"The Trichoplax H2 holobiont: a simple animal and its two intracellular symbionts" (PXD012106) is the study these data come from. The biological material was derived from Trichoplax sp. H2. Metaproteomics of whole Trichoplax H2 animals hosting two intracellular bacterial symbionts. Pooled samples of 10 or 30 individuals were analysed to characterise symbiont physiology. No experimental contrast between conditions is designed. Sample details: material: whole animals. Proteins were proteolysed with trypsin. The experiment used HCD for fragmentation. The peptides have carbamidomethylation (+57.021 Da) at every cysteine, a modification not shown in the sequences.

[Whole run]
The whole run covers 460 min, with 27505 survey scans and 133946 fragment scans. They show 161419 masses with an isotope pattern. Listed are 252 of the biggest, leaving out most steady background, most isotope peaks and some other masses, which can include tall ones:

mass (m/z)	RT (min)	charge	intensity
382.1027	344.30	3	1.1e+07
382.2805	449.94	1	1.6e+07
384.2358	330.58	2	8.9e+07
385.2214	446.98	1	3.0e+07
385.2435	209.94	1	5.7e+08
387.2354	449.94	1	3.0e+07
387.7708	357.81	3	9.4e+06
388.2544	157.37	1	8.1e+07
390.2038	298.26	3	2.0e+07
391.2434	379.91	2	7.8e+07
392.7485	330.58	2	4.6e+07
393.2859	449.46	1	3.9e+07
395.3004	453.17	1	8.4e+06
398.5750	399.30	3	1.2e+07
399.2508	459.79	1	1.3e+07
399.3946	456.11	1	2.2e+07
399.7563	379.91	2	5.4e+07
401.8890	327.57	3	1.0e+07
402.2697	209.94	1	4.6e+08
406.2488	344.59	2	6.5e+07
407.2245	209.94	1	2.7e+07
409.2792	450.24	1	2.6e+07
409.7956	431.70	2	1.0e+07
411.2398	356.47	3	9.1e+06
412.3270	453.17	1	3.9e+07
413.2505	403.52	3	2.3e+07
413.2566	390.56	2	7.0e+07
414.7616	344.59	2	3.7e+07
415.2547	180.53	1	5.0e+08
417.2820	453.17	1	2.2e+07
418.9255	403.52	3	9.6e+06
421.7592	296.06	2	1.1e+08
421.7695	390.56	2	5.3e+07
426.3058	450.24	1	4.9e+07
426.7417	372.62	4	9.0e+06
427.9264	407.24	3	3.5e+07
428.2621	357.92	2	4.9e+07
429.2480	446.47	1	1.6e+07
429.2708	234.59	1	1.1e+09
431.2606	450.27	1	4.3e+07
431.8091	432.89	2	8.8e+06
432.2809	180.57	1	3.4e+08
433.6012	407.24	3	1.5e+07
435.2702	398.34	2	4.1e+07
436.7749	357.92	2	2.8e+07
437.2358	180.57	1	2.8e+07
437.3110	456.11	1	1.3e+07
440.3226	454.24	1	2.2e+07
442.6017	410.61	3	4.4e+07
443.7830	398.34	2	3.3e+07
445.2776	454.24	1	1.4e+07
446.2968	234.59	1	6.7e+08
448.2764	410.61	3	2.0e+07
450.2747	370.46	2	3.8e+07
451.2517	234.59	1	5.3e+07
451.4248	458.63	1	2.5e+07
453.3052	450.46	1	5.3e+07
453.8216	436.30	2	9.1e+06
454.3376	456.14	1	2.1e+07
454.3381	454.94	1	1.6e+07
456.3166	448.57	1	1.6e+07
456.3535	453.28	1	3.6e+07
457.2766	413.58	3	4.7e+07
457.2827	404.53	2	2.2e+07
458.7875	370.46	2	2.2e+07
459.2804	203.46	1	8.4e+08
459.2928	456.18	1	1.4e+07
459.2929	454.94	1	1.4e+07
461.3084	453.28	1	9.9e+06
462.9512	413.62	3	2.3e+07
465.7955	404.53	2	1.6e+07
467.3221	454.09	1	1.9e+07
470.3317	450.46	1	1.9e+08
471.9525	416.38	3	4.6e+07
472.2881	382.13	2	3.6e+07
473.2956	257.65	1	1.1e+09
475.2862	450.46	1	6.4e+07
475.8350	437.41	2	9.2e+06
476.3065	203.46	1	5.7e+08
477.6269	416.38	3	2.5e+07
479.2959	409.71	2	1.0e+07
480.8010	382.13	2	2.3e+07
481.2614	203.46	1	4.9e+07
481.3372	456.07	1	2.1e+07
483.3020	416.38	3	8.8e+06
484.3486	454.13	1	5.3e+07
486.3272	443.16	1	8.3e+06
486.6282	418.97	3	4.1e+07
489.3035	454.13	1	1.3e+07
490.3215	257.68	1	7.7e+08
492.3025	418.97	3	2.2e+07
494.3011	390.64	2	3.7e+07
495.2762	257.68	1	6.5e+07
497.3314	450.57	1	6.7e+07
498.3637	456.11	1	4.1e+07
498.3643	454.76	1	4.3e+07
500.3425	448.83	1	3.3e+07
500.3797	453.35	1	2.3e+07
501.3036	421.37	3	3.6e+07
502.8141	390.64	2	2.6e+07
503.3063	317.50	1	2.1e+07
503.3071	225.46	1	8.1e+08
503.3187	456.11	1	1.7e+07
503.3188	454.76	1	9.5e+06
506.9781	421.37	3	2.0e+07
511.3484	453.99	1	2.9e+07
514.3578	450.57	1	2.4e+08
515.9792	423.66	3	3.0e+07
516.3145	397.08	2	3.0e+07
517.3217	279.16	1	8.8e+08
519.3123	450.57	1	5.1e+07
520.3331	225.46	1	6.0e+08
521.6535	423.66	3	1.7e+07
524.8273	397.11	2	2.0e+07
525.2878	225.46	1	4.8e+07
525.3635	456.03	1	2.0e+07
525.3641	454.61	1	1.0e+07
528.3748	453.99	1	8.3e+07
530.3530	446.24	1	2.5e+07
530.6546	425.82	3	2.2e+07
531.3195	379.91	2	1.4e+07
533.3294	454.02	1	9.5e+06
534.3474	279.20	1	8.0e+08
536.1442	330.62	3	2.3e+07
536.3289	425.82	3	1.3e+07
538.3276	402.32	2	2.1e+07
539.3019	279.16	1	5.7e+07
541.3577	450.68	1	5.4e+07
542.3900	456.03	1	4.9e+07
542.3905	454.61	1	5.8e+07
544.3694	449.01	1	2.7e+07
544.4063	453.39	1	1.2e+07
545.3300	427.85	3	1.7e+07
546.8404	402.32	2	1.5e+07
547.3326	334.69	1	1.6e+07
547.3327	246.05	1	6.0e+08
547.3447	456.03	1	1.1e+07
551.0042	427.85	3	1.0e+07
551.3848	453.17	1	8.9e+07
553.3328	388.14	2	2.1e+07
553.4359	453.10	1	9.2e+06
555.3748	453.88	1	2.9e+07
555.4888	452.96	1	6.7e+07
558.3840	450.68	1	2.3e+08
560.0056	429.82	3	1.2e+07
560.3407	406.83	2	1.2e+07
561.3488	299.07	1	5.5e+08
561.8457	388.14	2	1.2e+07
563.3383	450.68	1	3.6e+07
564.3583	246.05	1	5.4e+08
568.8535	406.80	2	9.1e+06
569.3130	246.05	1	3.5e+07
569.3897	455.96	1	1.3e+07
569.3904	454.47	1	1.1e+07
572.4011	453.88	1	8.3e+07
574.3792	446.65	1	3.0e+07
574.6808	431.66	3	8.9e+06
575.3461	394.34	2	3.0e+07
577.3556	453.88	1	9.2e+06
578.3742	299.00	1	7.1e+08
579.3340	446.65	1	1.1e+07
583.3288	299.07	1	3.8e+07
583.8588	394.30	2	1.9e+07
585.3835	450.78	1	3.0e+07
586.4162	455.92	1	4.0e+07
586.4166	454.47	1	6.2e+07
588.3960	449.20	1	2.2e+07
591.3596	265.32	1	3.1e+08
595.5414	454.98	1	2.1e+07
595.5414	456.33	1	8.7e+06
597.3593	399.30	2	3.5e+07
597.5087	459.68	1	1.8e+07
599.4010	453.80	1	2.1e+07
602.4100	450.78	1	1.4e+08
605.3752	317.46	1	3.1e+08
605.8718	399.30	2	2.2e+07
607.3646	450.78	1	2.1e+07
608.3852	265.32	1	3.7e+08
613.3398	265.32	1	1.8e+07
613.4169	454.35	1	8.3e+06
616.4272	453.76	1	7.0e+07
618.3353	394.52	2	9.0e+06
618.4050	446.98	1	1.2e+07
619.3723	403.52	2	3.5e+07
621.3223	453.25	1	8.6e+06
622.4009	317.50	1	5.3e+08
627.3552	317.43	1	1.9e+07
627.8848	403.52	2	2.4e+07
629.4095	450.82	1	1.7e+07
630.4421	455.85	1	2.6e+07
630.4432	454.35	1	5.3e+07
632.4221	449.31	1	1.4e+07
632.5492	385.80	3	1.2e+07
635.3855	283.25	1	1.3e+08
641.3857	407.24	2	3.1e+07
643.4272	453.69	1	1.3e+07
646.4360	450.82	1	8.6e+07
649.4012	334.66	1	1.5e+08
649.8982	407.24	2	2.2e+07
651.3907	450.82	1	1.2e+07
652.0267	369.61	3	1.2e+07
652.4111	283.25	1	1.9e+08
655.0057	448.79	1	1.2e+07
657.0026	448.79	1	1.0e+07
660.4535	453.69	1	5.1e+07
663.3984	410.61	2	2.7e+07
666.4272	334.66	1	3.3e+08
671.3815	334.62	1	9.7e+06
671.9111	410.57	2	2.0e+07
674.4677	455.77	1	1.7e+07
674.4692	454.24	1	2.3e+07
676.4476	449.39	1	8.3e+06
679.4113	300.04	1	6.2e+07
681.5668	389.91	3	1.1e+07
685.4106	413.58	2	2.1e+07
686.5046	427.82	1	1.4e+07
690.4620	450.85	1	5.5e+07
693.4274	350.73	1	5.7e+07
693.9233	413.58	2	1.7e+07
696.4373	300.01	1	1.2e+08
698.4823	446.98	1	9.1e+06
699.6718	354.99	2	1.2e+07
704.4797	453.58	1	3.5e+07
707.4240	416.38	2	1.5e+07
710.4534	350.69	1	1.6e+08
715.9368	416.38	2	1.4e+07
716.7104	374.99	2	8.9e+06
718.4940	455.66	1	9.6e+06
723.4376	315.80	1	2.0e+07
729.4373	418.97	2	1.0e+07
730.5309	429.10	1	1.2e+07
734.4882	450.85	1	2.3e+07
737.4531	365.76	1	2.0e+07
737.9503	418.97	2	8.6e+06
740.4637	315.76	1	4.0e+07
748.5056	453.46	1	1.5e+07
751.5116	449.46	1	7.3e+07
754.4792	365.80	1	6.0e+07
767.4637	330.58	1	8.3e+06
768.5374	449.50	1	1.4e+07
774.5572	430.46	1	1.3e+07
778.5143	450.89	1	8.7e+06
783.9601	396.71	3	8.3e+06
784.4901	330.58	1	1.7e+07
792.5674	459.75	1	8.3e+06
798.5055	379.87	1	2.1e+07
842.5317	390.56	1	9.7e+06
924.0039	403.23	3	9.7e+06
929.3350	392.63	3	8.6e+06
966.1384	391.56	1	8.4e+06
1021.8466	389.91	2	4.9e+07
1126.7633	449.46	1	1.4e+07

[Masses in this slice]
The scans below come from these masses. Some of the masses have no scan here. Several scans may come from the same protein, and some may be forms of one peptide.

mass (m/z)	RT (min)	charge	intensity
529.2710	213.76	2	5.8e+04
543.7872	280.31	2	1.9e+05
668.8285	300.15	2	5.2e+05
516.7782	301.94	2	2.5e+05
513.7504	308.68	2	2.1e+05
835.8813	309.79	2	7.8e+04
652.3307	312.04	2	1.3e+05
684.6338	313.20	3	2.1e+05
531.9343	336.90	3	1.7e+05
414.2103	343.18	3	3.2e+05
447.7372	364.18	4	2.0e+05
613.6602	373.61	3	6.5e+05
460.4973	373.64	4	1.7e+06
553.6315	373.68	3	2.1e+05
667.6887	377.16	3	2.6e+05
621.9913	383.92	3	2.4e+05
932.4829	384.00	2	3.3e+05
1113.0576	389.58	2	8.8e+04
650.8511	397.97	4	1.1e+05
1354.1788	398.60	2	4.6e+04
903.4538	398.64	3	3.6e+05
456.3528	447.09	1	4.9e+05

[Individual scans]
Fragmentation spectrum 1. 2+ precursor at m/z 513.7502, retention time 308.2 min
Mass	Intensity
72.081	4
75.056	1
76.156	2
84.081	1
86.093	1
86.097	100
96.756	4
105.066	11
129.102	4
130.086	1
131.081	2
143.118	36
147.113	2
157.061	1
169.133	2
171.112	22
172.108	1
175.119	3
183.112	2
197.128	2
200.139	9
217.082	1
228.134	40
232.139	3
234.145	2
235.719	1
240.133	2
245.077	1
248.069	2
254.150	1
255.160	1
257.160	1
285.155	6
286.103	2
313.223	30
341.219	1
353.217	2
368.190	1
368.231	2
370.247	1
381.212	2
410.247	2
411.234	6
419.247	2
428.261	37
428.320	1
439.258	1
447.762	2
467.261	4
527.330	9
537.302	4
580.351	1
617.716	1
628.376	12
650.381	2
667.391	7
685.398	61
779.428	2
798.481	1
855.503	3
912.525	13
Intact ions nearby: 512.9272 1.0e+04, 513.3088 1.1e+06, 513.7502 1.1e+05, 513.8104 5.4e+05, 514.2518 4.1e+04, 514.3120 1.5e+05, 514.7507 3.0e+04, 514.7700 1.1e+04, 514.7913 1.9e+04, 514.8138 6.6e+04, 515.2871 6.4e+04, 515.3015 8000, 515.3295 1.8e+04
What each peak is: 72.081 [imm V] | 84.081 [imm K-NH3] | 86.097 [imm L/I] | 129.102 [y1-H2O] | 130.086 [y1-NH3] | 147.113 [y1] | 234.145 [y2] | 248.069 [b2] | 381.212 [y3] | 537.302 [y5] | 650.381 [y6] | 779.428 [y7]
Sequence: SCEIGVFSK [almost certain]
Protein: Eukaryotic translation initiation factor 6 (EIF6, B3RIN6, Trichoplax adhaerens)

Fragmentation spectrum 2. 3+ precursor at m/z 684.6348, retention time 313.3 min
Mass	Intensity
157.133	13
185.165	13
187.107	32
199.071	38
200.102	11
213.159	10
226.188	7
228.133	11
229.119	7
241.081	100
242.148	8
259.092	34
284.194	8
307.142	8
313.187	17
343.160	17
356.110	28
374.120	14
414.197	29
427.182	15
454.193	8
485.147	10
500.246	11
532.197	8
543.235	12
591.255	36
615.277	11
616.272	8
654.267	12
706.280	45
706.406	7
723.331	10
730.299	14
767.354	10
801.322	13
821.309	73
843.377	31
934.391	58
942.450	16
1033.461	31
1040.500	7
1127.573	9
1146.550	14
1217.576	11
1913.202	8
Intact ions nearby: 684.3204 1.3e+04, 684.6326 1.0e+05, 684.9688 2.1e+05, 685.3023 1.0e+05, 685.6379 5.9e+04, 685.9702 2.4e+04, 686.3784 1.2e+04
What each peak is: -
Sequence: none found

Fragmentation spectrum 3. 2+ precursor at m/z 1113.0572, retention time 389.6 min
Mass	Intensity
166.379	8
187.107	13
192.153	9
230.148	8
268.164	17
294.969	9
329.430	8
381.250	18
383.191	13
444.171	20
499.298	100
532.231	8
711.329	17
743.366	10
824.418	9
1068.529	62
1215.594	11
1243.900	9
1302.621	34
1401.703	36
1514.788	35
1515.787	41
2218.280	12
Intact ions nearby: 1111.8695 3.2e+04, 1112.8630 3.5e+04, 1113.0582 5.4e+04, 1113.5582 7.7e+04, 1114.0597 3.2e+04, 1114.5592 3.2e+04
What each peak is: 187.107 [a2] | 268.164 [int. PAV] | 381.250 [int. PAVI] | 383.191 [int. DPAV] | 444.171 [b4] | 499.298 [y4] | 711.329 [b7] | 743.366 [y6] | 824.418 [b8] | 1068.529 [y9] | 1215.594 [y10] | 1302.621 [y11] | 1401.703 [y12] | 1514.788 [y13] | 1515.787 [y13 isotope]
Sequence: DVNDPAVIVSFPLDEDPNIR [highly likely]
Protein: isoleucine--tRNA ligase (TRIADDRAFT_25814, B3RWY6, Trichoplax adhaerens)

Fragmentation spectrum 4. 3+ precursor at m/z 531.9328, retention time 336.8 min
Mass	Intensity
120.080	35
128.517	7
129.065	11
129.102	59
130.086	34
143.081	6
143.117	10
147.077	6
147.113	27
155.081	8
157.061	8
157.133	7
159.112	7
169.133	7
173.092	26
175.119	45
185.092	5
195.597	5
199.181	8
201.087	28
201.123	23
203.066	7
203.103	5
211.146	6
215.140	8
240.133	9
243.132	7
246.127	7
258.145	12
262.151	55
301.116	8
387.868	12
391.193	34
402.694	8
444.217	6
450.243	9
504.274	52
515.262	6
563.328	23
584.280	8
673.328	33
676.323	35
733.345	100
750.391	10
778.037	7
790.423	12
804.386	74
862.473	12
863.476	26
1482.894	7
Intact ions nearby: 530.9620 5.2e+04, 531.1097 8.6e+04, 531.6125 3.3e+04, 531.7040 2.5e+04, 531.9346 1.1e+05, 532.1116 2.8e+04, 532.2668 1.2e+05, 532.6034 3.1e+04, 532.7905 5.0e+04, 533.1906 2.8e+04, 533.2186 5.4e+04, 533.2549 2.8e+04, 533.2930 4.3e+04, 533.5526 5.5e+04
What each peak is: 120.080 [imm F] | 129.065 [int. GA] | 143.081 [int. AA] | 175.119 [y1] | 215.140 [int. LE-CO] | 240.133 [b2-H2O] | 243.132 [int. LE] | 258.145 [b2] | 262.151 [y2] | 301.116 [int. AGGD] | 391.193 [y3] | 402.694 [y8++] | 444.217 [b4-H2O] | 504.274 [y4] | 515.262 [b5-H2O] | 673.328 [b7-H2O] | 676.323 [y6] | 733.345 [y7] | 804.386 [y8]
Sequence: EKFGAASVAGGDLESR [almost certain]
Protein: SAP domain-containing protein (TRIADDRAFT_54088, B3RR28, Trichoplax adhaerens)

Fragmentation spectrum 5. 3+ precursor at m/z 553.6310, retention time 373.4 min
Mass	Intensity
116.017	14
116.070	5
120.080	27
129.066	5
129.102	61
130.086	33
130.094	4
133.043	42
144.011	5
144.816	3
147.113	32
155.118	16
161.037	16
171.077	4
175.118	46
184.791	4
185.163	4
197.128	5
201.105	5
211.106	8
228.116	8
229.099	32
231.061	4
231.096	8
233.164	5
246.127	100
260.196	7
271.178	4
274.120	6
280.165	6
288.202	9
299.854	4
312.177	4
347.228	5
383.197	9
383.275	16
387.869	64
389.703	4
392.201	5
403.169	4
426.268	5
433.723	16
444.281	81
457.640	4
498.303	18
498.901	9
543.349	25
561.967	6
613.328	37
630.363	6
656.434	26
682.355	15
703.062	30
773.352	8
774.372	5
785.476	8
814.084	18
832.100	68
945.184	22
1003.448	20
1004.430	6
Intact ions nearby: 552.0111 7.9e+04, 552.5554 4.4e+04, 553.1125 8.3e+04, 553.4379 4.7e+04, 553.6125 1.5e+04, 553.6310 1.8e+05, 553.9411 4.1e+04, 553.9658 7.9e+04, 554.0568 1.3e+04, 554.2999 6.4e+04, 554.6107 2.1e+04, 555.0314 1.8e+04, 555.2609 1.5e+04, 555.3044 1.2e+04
What each peak is: 129.102 [y1-H2O] | 130.086 [y1-NH3] | 133.043 [imm C(cam)] | 147.113 [y1] | 260.196 [y2] | 347.228 [y3] | 383.275 [b3] | 426.268 [y4-H2O] | 444.281 [y4] | 498.303 [b4] | 543.349 [y5] | 613.328 [b5] | 656.434 [y6] | 773.352 [b6] | 785.476 [y7] | 1003.448 [b8]
Sequence: RILDDCTEIVPSLK [almost certain]
Protein: FAD dependent oxidoreductase domain-containing protein (TRIADDRAFT_64116, B3S2T6, Trichoplax adhaerens)

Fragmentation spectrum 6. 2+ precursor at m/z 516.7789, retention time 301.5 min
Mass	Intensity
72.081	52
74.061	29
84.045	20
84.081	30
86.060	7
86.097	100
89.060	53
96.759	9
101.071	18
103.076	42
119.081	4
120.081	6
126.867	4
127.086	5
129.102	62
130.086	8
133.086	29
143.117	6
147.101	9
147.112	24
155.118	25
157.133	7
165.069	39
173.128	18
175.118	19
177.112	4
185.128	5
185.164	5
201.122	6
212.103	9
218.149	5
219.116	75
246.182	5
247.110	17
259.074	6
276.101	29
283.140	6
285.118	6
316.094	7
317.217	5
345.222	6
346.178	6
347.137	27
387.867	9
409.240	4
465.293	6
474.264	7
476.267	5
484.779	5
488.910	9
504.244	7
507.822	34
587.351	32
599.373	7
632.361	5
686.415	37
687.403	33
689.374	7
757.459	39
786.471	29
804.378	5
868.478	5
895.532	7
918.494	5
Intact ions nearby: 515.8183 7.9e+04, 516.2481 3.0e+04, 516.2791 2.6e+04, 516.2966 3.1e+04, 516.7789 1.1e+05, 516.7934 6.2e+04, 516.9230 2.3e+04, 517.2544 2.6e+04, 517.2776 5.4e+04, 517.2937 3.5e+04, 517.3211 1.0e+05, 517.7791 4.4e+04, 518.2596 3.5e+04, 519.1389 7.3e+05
What each peak is: 72.081 [imm V] | 84.045 [imm E-H2O] | 86.097 [imm L/I] | 101.071 [imm Q] | 175.118 [y1] | 212.103 [b2-CH4SO] | 259.074 [b2-NH3] | 276.101 [b2] | 283.140 [b3-CH4SO] | 345.222 [y3] | 347.137 [b3] | 474.264 [y4] | 484.779 [precursor-CH4SO++] | 587.351 [y5] | 686.415 [y6] | 757.459 [y7] | 868.478 [y8-NH3]
Sequence: M(+15.99)QAVIELGR [almost certain]
Protein: isoleucine--tRNA ligase (TRIADDRAFT_25814, B3RWY6, Trichoplax adhaerens)
Probably mixed in: M(+15.99)VVDAALAVK, 2+, precursor 516.79. Ions: 147.112 [y1] | 246.182 [y2] | 247.110 [b2] | 317.217 [y3] | 346.178 [b3] | 687.403 [y7] | 786.471 [y8]

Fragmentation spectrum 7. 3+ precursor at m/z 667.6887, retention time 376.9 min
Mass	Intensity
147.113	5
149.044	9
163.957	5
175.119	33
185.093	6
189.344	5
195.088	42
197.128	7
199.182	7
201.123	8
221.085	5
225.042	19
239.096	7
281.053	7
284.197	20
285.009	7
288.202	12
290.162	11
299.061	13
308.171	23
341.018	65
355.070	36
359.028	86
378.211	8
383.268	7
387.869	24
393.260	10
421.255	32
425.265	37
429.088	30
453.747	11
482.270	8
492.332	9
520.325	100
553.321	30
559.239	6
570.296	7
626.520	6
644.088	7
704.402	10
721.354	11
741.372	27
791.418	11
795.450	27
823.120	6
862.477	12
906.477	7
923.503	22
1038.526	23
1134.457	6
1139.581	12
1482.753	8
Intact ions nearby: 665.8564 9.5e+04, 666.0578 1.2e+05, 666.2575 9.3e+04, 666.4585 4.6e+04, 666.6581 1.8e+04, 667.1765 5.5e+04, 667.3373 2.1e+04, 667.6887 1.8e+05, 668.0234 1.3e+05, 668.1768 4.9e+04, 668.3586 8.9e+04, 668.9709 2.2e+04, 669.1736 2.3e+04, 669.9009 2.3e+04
What each peak is: 175.119 [y1] | 185.093 [int. PS] | 195.088 [b2] | 197.128 [int. VP] | 284.197 [int. GLI] | 288.202 [y2] | 290.162 [b3-H2O] | 308.171 [b3] | 383.268 [int. GLIV] | 393.260 [a4] | 421.255 [b4] | 425.265 [y3] | 453.747 [y7-NH3++] | 482.270 [b10++] | 492.332 [a5] | 520.325 [b5] | 553.321 [y4] | 559.239 [int. PSSATD] | 570.296 [y9++] | 704.402 [b7] | 741.372 [y13++] | 795.450 [y6] | 862.477 [b9] | 906.477 [y7-NH3] | 923.503 [y7] | 1038.526 [y8] | 1139.581 [y9]
Sequence: HGLIVPSSATDQELQHIR [almost certain]
Protein: Eukaryotic translation initiation factor 6 (EIF6, B3RIN6, Trichoplax adhaerens)

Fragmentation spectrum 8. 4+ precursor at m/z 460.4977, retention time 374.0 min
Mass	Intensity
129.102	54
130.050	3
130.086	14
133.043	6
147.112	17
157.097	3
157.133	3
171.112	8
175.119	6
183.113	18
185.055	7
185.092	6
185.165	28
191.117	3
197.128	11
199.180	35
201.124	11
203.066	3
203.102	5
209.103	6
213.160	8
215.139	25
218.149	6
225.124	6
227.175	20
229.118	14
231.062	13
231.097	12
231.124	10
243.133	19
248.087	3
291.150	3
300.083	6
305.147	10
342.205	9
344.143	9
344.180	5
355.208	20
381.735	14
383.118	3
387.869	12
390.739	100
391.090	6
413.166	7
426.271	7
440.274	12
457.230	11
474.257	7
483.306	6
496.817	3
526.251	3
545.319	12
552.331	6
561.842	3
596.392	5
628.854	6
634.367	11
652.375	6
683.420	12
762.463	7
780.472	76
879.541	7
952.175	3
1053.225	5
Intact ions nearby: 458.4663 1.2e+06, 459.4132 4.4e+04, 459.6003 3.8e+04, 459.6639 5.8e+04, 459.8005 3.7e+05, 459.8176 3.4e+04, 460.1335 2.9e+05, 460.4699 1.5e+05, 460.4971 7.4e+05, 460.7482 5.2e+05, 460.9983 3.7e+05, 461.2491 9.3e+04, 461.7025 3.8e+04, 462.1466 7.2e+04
What each peak is: 129.102 [y1-H2O] | 130.086 [y1-NH3] | 133.043 [imm C(cam)] | 147.112 [y1] | 157.097 [int. PS-CO] | 185.092 [int. PS] | 185.165 [int. IV-CO] | 197.128 [int. VP] | 199.180 [a2] | 201.124 [y2-NH3] | 203.066 [int. DD-CO] | 203.102 [int. TE-CO] | 209.103 [int. HA] | 213.160 [int. IV] | 215.139 [int. EI-CO] | 218.149 [y2] | 225.124 [int. EI-H2O] | 227.175 [b2] | 229.118 [int. LD] | 231.062 [int. DD] | 231.097 [int. TE] | 243.133 [int. EI] | 342.205 [b3] | 344.143 [int. LDD] | 344.180 [int. TEI] | 355.208 [y3] | 381.735 [y7-H2O++] | 390.739 [y7++] | 391.090 [int. DDC] | 426.271 [int. PSLK] | 440.274 [y8++] | 457.230 [b4] | 483.306 [y4] | 496.817 [y9++] | 552.331 [y10-H2O++] | 596.392 [y5] | 634.367 [int. PSLKHA] | 683.420 [y6] | 762.463 [y7-H2O] | 780.472 [y7] | 879.541 [y8]
Sequence: ILDDCTEIVPSLKHAK [almost certain]
Protein: FAD dependent oxidoreductase domain-containing protein (TRIADDRAFT_64116, B3S2T6, Trichoplax adhaerens)

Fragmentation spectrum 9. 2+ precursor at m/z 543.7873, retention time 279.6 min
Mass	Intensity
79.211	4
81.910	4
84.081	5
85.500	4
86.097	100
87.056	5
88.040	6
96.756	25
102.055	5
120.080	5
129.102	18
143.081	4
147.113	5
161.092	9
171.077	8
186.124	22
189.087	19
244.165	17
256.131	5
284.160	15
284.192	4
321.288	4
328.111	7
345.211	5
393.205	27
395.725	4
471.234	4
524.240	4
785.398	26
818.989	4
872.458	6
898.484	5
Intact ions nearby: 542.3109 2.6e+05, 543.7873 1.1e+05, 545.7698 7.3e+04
What each peak is: 84.081 [imm K-NH3] | 86.097 [imm L/I] | 88.040 [imm D] | 129.102 [y1-H2O] | 147.113 [y1] | 161.092 [a2] | 171.077 [b2-H2O] | 189.087 [b2] | 244.165 [y2] | 284.160 [b3-H2O] | 328.111 [int. PDD] | 345.211 [y3] | 393.205 [y7++] | 785.398 [y7] | 898.484 [y8]
Sequence: STLPDDITPK [almost certain]
Protein: CARD domain-containing protein (TRIADDRAFT_62524, B3SE17, Trichoplax adhaerens)

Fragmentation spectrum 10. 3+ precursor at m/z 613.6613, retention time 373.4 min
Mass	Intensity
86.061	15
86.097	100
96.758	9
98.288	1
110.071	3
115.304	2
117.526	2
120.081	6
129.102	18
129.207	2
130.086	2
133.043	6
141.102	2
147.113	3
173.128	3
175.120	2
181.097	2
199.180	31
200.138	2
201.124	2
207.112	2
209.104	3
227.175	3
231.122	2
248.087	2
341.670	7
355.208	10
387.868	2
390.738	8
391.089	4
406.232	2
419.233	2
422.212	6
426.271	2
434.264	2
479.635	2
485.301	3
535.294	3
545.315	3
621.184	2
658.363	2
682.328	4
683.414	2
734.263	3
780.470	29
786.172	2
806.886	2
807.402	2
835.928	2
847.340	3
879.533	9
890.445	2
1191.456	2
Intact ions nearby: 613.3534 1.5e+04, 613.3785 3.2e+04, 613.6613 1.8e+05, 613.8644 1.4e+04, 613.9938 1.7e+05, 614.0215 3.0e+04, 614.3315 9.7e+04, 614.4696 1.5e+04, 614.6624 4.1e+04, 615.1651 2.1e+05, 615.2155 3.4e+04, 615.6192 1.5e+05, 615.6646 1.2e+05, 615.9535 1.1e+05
The same neutral mass as scan 8, at another charge. Shared peaks include scan 8's b2, y1, y3, y6, y7, y7++ and y8.
What each peak is: 86.097 [imm L/I] | 110.071 [imm H] | 129.102 [y1-H2O] | 130.086 [y1-NH3] | 133.043 [imm C(cam)] | 147.113 [y1] | 199.180 [a2] | 200.138 [y2-H2O] | 201.124 [y2-NH3] | 209.104 [int. HA] | 227.175 [b2] | 355.208 [y3] | 390.738 [y7++] | 391.089 [int. DDC] | 426.271 [int. PSLK] | 683.414 [y6] | 780.470 [y7] | 847.340 [b7] | 879.533 [y8]
Sequence: ILDDCTEIVPSLKHAK [highly likely]
Protein: FAD dependent oxidoreductase domain-containing protein (TRIADDRAFT_64116, B3S2T6, Trichoplax adhaerens)

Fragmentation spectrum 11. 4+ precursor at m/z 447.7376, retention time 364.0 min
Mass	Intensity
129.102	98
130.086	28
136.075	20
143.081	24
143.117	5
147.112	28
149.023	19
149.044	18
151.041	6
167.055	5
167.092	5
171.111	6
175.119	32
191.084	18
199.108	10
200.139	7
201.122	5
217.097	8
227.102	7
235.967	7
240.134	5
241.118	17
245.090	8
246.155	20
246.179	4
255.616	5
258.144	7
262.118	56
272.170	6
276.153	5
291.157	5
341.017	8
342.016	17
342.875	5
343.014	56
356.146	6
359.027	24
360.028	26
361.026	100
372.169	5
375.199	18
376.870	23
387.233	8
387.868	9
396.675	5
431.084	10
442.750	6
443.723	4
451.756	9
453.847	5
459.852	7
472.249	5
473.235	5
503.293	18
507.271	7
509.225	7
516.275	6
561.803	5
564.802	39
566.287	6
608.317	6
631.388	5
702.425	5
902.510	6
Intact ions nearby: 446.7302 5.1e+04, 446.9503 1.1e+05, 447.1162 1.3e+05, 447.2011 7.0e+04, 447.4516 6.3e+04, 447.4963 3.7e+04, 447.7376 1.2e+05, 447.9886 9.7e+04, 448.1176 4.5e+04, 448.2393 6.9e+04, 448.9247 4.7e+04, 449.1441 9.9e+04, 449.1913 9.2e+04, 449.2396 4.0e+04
What each peak is: 175.119 [y1] | 245.090 [b2-NH3] | 246.155 [y2] | 262.118 [b2] | 356.146 [int. PEE] | 375.199 [b3] | 376.870 [y10+++] | 387.233 [y7++] | 442.750 [y8-H2O++] | 451.756 [y8++] | 472.249 [b4] | 503.293 [y4] | 507.271 [y9-H2O++] | 516.275 [y9++] | 564.802 [y10++] | 608.317 [y11++] | 631.388 [y5] | 702.425 [y6] | 902.510 [y8]
Sequence: FNIPTSPEEAAKKEAR [almost certain]
Protein: SAP domain-containing protein (TRIADDRAFT_54088, B3RR28, Trichoplax adhaerens)

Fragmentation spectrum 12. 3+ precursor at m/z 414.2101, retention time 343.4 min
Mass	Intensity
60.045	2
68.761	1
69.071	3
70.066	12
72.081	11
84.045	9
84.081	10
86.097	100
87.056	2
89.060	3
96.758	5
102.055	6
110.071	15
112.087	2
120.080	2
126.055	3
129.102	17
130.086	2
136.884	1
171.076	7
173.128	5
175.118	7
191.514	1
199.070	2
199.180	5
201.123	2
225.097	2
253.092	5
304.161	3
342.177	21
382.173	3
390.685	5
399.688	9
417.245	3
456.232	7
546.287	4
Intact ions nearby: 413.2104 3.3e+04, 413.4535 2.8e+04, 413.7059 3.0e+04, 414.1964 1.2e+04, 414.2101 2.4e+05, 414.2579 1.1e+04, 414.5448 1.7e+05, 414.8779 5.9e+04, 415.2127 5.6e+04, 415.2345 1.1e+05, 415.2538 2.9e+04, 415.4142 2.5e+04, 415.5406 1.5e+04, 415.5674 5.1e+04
What each peak is: 60.045 [imm S] | 84.045 [imm E-H2O] | 86.097 [imm L/I] | 102.055 [a1] | 110.071 [imm H] | 112.087 [imm R-NH3] | 173.128 [int. SL-CO] | 175.118 [y1] | 199.070 [b2-H2O] | 201.123 [int. SL] | 225.097 [int. DH-CO] | 253.092 [int. DH] | 304.161 [y2] | 342.177 [y5++] | 390.685 [y6-H2O++] | 399.688 [y6++] | 417.245 [y3] | 456.232 [y7++] | 546.287 [y4]
Sequence: ESLIDHEIER [almost certain]
Protein: isoleucine--tRNA ligase (TRIADDRAFT_25814, B3RWY6, Trichoplax adhaerens)

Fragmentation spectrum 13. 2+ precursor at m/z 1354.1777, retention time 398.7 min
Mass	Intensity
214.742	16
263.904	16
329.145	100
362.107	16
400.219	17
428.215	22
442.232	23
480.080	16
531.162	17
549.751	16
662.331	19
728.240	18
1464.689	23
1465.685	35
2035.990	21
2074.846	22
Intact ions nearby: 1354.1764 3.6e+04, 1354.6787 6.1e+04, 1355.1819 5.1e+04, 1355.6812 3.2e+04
What each peak is: 329.145 [b3] | 400.219 [a4] | 428.215 [b4] | 442.232 [int. NDVI] | 662.331 [y6] | 1464.689 [y13] | 1465.685 [y13 isotope] | 2035.990 [y19-H2O]
Sequence: VNDVILGGTFQVGEWDTTLDADITK [about even]
Protein: FAD dependent oxidoreductase domain-containing protein (TRIADDRAFT_64116, B3S2T6, Trichoplax adhaerens), if the peptide is right

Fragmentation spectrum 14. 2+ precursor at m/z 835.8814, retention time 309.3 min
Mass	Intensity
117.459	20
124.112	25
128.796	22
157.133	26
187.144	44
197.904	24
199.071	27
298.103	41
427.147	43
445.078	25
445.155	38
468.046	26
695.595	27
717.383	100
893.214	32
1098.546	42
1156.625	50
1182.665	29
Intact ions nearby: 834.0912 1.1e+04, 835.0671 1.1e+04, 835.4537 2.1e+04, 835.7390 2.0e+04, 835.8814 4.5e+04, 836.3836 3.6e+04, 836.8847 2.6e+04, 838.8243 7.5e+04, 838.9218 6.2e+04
What each peak is: 298.103 [b3-H2O] | 427.147 [b4-H2O] | 445.155 [b4] | 717.383 [y6] | 1098.546 [y9]
Sequence: (+42.01)-ADSEQFSFPSEEKK [about even]
Protein: isoleucine--tRNA ligase (TRIADDRAFT_25814, B3RWY6, Trichoplax adhaerens), if the peptide is right

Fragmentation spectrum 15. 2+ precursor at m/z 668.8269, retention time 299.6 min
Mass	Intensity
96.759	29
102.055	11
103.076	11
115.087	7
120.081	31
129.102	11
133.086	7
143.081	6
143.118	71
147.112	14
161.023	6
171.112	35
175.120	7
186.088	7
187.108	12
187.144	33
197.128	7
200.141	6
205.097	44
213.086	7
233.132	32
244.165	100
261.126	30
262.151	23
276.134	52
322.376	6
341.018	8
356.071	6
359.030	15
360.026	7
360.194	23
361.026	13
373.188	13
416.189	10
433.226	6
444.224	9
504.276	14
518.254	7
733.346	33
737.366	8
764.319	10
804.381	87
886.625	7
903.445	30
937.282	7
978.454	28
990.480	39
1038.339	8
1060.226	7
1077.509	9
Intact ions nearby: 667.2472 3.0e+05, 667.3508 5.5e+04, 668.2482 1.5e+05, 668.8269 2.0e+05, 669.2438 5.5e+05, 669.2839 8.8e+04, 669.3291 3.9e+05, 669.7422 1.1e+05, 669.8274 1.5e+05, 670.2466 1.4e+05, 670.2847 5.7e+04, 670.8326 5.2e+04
Relative to scan 4, this peptide measures about 257.14 Da lighter. The peaks in common include scan 4's y1, y2, y4, y7 and y8.
What each peak is: 102.055 [imm E] | 120.081 [imm F] | 175.120 [y1] | 186.088 [int. AGG] | 205.097 [b2] | 262.151 [y2] | 276.134 [b3] | 373.188 [y3-H2O] | 416.189 [b5-H2O] | 504.276 [y4] | 733.346 [y7] | 804.381 [y8] | 903.445 [y9] | 990.480 [y10]
Sequence: FGAASVAGGDLESR [almost certain]
Protein: SAP domain-containing protein (TRIADDRAFT_54088, B3RR28, Trichoplax adhaerens)

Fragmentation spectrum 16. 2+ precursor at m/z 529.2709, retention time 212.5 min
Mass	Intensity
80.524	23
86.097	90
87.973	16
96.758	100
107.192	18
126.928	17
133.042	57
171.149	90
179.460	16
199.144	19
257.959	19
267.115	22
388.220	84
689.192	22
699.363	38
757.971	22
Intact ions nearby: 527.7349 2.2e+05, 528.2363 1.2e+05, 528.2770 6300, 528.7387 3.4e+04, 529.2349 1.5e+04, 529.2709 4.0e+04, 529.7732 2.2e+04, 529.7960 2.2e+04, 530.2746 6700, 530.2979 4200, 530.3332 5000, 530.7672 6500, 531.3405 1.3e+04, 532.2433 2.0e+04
What each peak is: 133.042 [imm C(cam)] | 171.149 [a2] | 199.144 [b2] | 388.220 [y4] | 699.363 [y7]
Sequence: VVCPVDPSGK [highly likely]
Protein: isoleucine--tRNA ligase (TRIADDRAFT_25814, B3RWY6, Trichoplax adhaerens)

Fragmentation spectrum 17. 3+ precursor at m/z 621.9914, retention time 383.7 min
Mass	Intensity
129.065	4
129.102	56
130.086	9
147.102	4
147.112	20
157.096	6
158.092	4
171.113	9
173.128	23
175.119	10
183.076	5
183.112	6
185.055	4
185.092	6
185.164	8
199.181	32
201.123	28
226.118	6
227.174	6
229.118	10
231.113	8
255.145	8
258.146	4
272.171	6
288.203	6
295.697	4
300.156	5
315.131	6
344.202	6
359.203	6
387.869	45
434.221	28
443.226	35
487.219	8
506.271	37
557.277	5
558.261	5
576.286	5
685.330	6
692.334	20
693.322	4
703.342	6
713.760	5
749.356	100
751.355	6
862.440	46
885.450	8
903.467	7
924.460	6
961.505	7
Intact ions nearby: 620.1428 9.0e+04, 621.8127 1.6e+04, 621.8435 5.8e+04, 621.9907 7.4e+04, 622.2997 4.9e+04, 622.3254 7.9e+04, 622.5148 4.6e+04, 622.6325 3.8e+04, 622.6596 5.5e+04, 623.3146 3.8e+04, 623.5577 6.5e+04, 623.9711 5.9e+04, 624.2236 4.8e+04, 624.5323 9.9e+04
What each peak is: 129.065 [int. GA] | 157.096 [int. SP-CO] | 158.092 [y1-NH3] | 171.113 [int. IG] | 173.128 [int. VT-CO] | 175.119 [y1] | 183.112 [int. VT-H2O] | 185.092 [int. SP] | 201.123 [int. VT] | 229.118 [int. ID] | 255.145 [y2-NH3] | 272.171 [y2] | 300.156 [int. IDA] | 315.131 [int. DAQ] | 359.203 [y3] | 487.219 [b4-NH3] | 506.271 [y4] | 685.330 [b6-H2O] | 692.334 [y6] | 703.342 [b6] | 749.356 [y7] | 862.440 [y8] | 885.450 [b8-H2O] | 961.505 [y9]
Sequence: QFIDAQVTVIGADFSPR [almost certain]
Protein: FAD dependent oxidoreductase domain-containing protein (TRIADDRAFT_64116, B3S2T6, Trichoplax adhaerens)

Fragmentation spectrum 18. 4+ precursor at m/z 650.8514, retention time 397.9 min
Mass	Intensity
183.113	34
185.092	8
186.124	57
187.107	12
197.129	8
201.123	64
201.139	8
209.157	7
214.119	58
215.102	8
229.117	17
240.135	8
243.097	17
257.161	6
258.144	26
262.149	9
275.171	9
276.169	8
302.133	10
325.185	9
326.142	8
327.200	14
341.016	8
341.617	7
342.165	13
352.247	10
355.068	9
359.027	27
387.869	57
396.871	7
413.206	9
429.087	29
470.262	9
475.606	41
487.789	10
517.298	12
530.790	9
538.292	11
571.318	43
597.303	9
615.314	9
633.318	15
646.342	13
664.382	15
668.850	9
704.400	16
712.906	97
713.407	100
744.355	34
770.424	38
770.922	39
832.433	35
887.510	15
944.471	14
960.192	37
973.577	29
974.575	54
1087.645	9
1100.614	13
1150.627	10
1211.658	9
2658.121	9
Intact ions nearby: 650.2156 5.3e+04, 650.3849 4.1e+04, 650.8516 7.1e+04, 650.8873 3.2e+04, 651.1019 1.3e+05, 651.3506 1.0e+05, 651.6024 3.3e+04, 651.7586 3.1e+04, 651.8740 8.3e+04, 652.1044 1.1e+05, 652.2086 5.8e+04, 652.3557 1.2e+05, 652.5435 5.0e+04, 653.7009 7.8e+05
What each peak is: 201.123 [a2] | 229.117 [b2] | 257.161 [y2-H2O] | 258.144 [y2-NH3] | 275.171 [y2] | 302.133 [int. SVD] | 325.185 [int. PVQ] | 327.200 [int. NVI] | 475.606 [y12+++] | 517.298 [y4] | 615.314 [b5-H2O] | 633.318 [b5] | 646.342 [y5] | 664.382 [y11++] | 704.400 [y12-NH3++] | 712.906 [y12++] | 713.407 [y12++ isotope] | 744.355 [b6-H2O] | 770.424 [y13++] | 770.922 [y13++ isotope] | 887.510 [y7] | 944.471 [b8-H2O] | 1100.614 [y9] | 1211.658 [y10-NH3]
Sequence: EVFKEELSVDPVQNVIKEIEQK [highly likely]
Protein: Kinesin motor domain-containing protein (TRIADDRAFT_50560, B3S201, Trichoplax adhaerens)

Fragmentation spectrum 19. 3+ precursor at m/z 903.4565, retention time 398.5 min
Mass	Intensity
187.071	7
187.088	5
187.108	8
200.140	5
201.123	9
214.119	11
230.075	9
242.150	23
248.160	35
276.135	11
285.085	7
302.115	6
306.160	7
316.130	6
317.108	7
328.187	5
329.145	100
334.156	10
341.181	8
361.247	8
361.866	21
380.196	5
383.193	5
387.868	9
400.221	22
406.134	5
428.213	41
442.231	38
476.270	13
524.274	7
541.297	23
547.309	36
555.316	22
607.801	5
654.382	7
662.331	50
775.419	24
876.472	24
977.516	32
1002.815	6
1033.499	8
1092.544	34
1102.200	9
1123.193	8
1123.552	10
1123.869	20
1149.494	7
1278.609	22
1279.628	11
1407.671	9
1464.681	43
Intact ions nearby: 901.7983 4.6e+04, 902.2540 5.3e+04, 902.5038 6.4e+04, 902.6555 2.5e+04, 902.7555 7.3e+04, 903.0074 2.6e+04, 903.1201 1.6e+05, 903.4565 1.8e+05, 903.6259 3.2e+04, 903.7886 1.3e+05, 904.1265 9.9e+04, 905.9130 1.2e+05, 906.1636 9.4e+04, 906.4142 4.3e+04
What each peak is: 187.071 [int. GE] | 214.119 [b2] | 230.075 [int. ND] | 248.160 [y2] | 276.135 [int. FQ] | 302.115 [int. WD] | 316.130 [int. EW] | 328.187 [int. DVI] | 329.145 [b3] | 361.247 [y3] | 400.221 [a4] | 428.213 [b4] | 442.231 [int. NDVI] | 476.270 [y4] | 524.274 [b5-NH3] | 541.297 [b5] | 547.309 [y5] | 654.382 [b6] | 662.331 [y6] | 775.419 [y7] | 876.472 [y8] | 977.516 [y9] | 1092.544 [y10] | 1278.609 [y11] | 1407.671 [y12] | 1464.681 [y13]
Sequence: VNDVILGGTFQVGEWDTTLDADITK with an M+1 precursor [almost certain]
Protein: FAD dependent oxidoreductase domain-containing protein (TRIADDRAFT_64116, B3S2T6, Trichoplax adhaerens)

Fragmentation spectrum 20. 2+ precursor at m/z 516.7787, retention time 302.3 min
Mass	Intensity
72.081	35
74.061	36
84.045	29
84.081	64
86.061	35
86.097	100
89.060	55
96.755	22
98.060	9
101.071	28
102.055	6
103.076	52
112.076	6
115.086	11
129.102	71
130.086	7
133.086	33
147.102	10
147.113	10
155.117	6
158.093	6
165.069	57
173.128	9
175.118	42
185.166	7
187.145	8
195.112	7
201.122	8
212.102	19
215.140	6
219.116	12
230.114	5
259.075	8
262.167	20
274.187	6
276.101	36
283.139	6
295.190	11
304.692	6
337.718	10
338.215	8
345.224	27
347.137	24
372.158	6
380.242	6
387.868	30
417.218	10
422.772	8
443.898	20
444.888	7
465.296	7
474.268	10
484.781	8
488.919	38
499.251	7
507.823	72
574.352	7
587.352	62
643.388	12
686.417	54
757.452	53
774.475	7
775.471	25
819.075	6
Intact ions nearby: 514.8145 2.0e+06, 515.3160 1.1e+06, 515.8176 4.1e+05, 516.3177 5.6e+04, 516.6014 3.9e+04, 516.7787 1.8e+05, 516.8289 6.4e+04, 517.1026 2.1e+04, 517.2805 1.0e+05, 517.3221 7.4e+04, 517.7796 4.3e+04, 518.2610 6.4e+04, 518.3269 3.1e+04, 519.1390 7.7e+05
The same precursor as scan 6. The peaks in common include that scan's b2, b3, y1, y3, y4, y5, y6 and y7.
What each peak is: 72.081 [imm V] | 84.045 [imm E-H2O] | 86.097 [imm L/I] | 101.071 [imm Q] | 102.055 [imm E] | 158.093 [y1-NH3] | 175.118 [y1] | 212.102 [b2-CH4SO] | 259.075 [b2-NH3] | 276.101 [b2] | 283.139 [b3-CH4SO] | 345.224 [y3] | 347.137 [b3] | 474.268 [y4] | 484.781 [precursor-CH4SO++] | 587.352 [y5] | 686.417 [y6] | 757.452 [y7]
Sequence: M(+15.99)QAVIELGR [almost certain]
Protein: isoleucine--tRNA ligase (TRIADDRAFT_25814, B3RWY6, Trichoplax adhaerens)

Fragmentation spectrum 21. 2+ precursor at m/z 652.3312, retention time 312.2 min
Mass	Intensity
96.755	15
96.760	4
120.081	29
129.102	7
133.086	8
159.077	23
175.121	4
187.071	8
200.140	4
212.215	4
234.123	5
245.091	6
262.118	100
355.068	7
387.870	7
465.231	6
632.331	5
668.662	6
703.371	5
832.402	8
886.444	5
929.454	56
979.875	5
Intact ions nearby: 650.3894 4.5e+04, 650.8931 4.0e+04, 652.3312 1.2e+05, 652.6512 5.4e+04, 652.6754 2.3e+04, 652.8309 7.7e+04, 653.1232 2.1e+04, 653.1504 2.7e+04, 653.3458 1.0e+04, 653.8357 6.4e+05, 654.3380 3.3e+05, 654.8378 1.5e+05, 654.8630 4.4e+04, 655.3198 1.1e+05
What each peak is: 120.081 [imm F] | 129.102 [y1-H2O] | 200.140 [y2-H2O] | 234.123 [a2] | 245.091 [b2-NH3] | 262.118 [b2] | 465.231 [y9++] | 832.402 [y8] | 929.454 [y9]
Sequence: FNIPTSPEEAAK [highly likely]
Protein: SAP domain-containing protein (TRIADDRAFT_54088, B3RR28, Trichoplax adhaerens)

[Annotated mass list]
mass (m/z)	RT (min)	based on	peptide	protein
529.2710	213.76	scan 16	VVCPVDPSGK	isoleucine--tRNA ligase (B3RWY6)
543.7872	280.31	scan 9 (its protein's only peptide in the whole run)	STLPDDITPK	CARD domain-containing protein (B3SE17) (rests on one peptide)
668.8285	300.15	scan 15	FGAASVAGGDLESR	SAP domain-containing protein (B3RR28)
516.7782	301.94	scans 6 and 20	M(+15.99)QAVIELGR	isoleucine--tRNA ligase (B3RWY6)
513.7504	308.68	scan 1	SCEIGVFSK	EIF6
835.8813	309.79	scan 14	(+42.01)-ADSEQFSFPSEEKK (uncertain)	isoleucine--tRNA ligase (B3RWY6), if the peptide is right
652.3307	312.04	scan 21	FNIPTSPEEAAK	SAP domain-containing protein (B3RR28)
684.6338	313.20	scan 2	no label	-
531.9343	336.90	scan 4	EKFGAASVAGGDLESR	SAP domain-containing protein (B3RR28)
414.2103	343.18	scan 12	ESLIDHEIER	isoleucine--tRNA ligase (B3RWY6)
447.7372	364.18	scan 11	FNIPTSPEEAAKKEAR	SAP domain-containing protein (B3RR28)
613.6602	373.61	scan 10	ILDDCTEIVPSLKHAK	FAD dependent oxidoreductase domain-containing protein (B3S2T6)
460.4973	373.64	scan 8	ILDDCTEIVPSLKHAK	FAD dependent oxidoreductase domain-containing protein (B3S2T6)
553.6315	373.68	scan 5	RILDDCTEIVPSLK	FAD dependent oxidoreductase domain-containing protein (B3S2T6)
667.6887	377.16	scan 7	HGLIVPSSATDQELQHIR	EIF6
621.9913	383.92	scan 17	QFIDAQVTVIGADFSPR	FAD dependent oxidoreductase domain-containing protein (B3S2T6)
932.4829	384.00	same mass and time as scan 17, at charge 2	QFIDAQVTVIGADFSPR	FAD dependent oxidoreductase domain-containing protein (B3S2T6)
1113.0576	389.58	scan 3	DVNDPAVIVSFPLDEDPNIR	isoleucine--tRNA ligase (B3RWY6)
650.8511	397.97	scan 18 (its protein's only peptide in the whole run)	EVFKEELSVDPVQNVIKEIEQK	Kinesin motor domain-containing protein (B3S201) (rests on one peptide)
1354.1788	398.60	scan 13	VNDVILGGTFQVGEWDTTLDADITK (uncertain)	FAD dependent oxidoreductase domain-containing protein (B3S2T6), if the peptide is right
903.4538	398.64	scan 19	VNDVILGGTFQVGEWDTTLDADITK with an M+1 precursor	FAD dependent oxidoreductase domain-containing protein (B3S2T6)
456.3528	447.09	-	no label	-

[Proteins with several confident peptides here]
- Scans 1 and 7: 2 peptides of Eukaryotic translation initiation factor 6 (EIF6, B3RIN6, Trichoplax adhaerens). These scans cover residues 10-18 and 68-85 of its 243 residues.
- Scans 3, 6, 12, 16 and 20: 4 peptides of isoleucine--tRNA ligase (TRIADDRAFT_25814, B3RWY6, Trichoplax adhaerens). These scans cover residues 198-217, 346-355, 811-820 and 825-833 of its 1065 residues. Scan 14 may belong here too.
- Scans 4, 11, 15 and 21: 4 peptides of SAP domain-containing protein (TRIADDRAFT_54088, B3RR28, Trichoplax adhaerens). These scans cover residues 132-147 and 201-216 of its 227 residues.
- Scans 5, 8, 10, 17 and 19: 4 peptides of FAD dependent oxidoreductase domain-containing protein (TRIADDRAFT_64116, B3S2T6, Trichoplax adhaerens). These scans cover residues 45-61 and 259-300 of its 370 residues. Scan 13 may belong here too.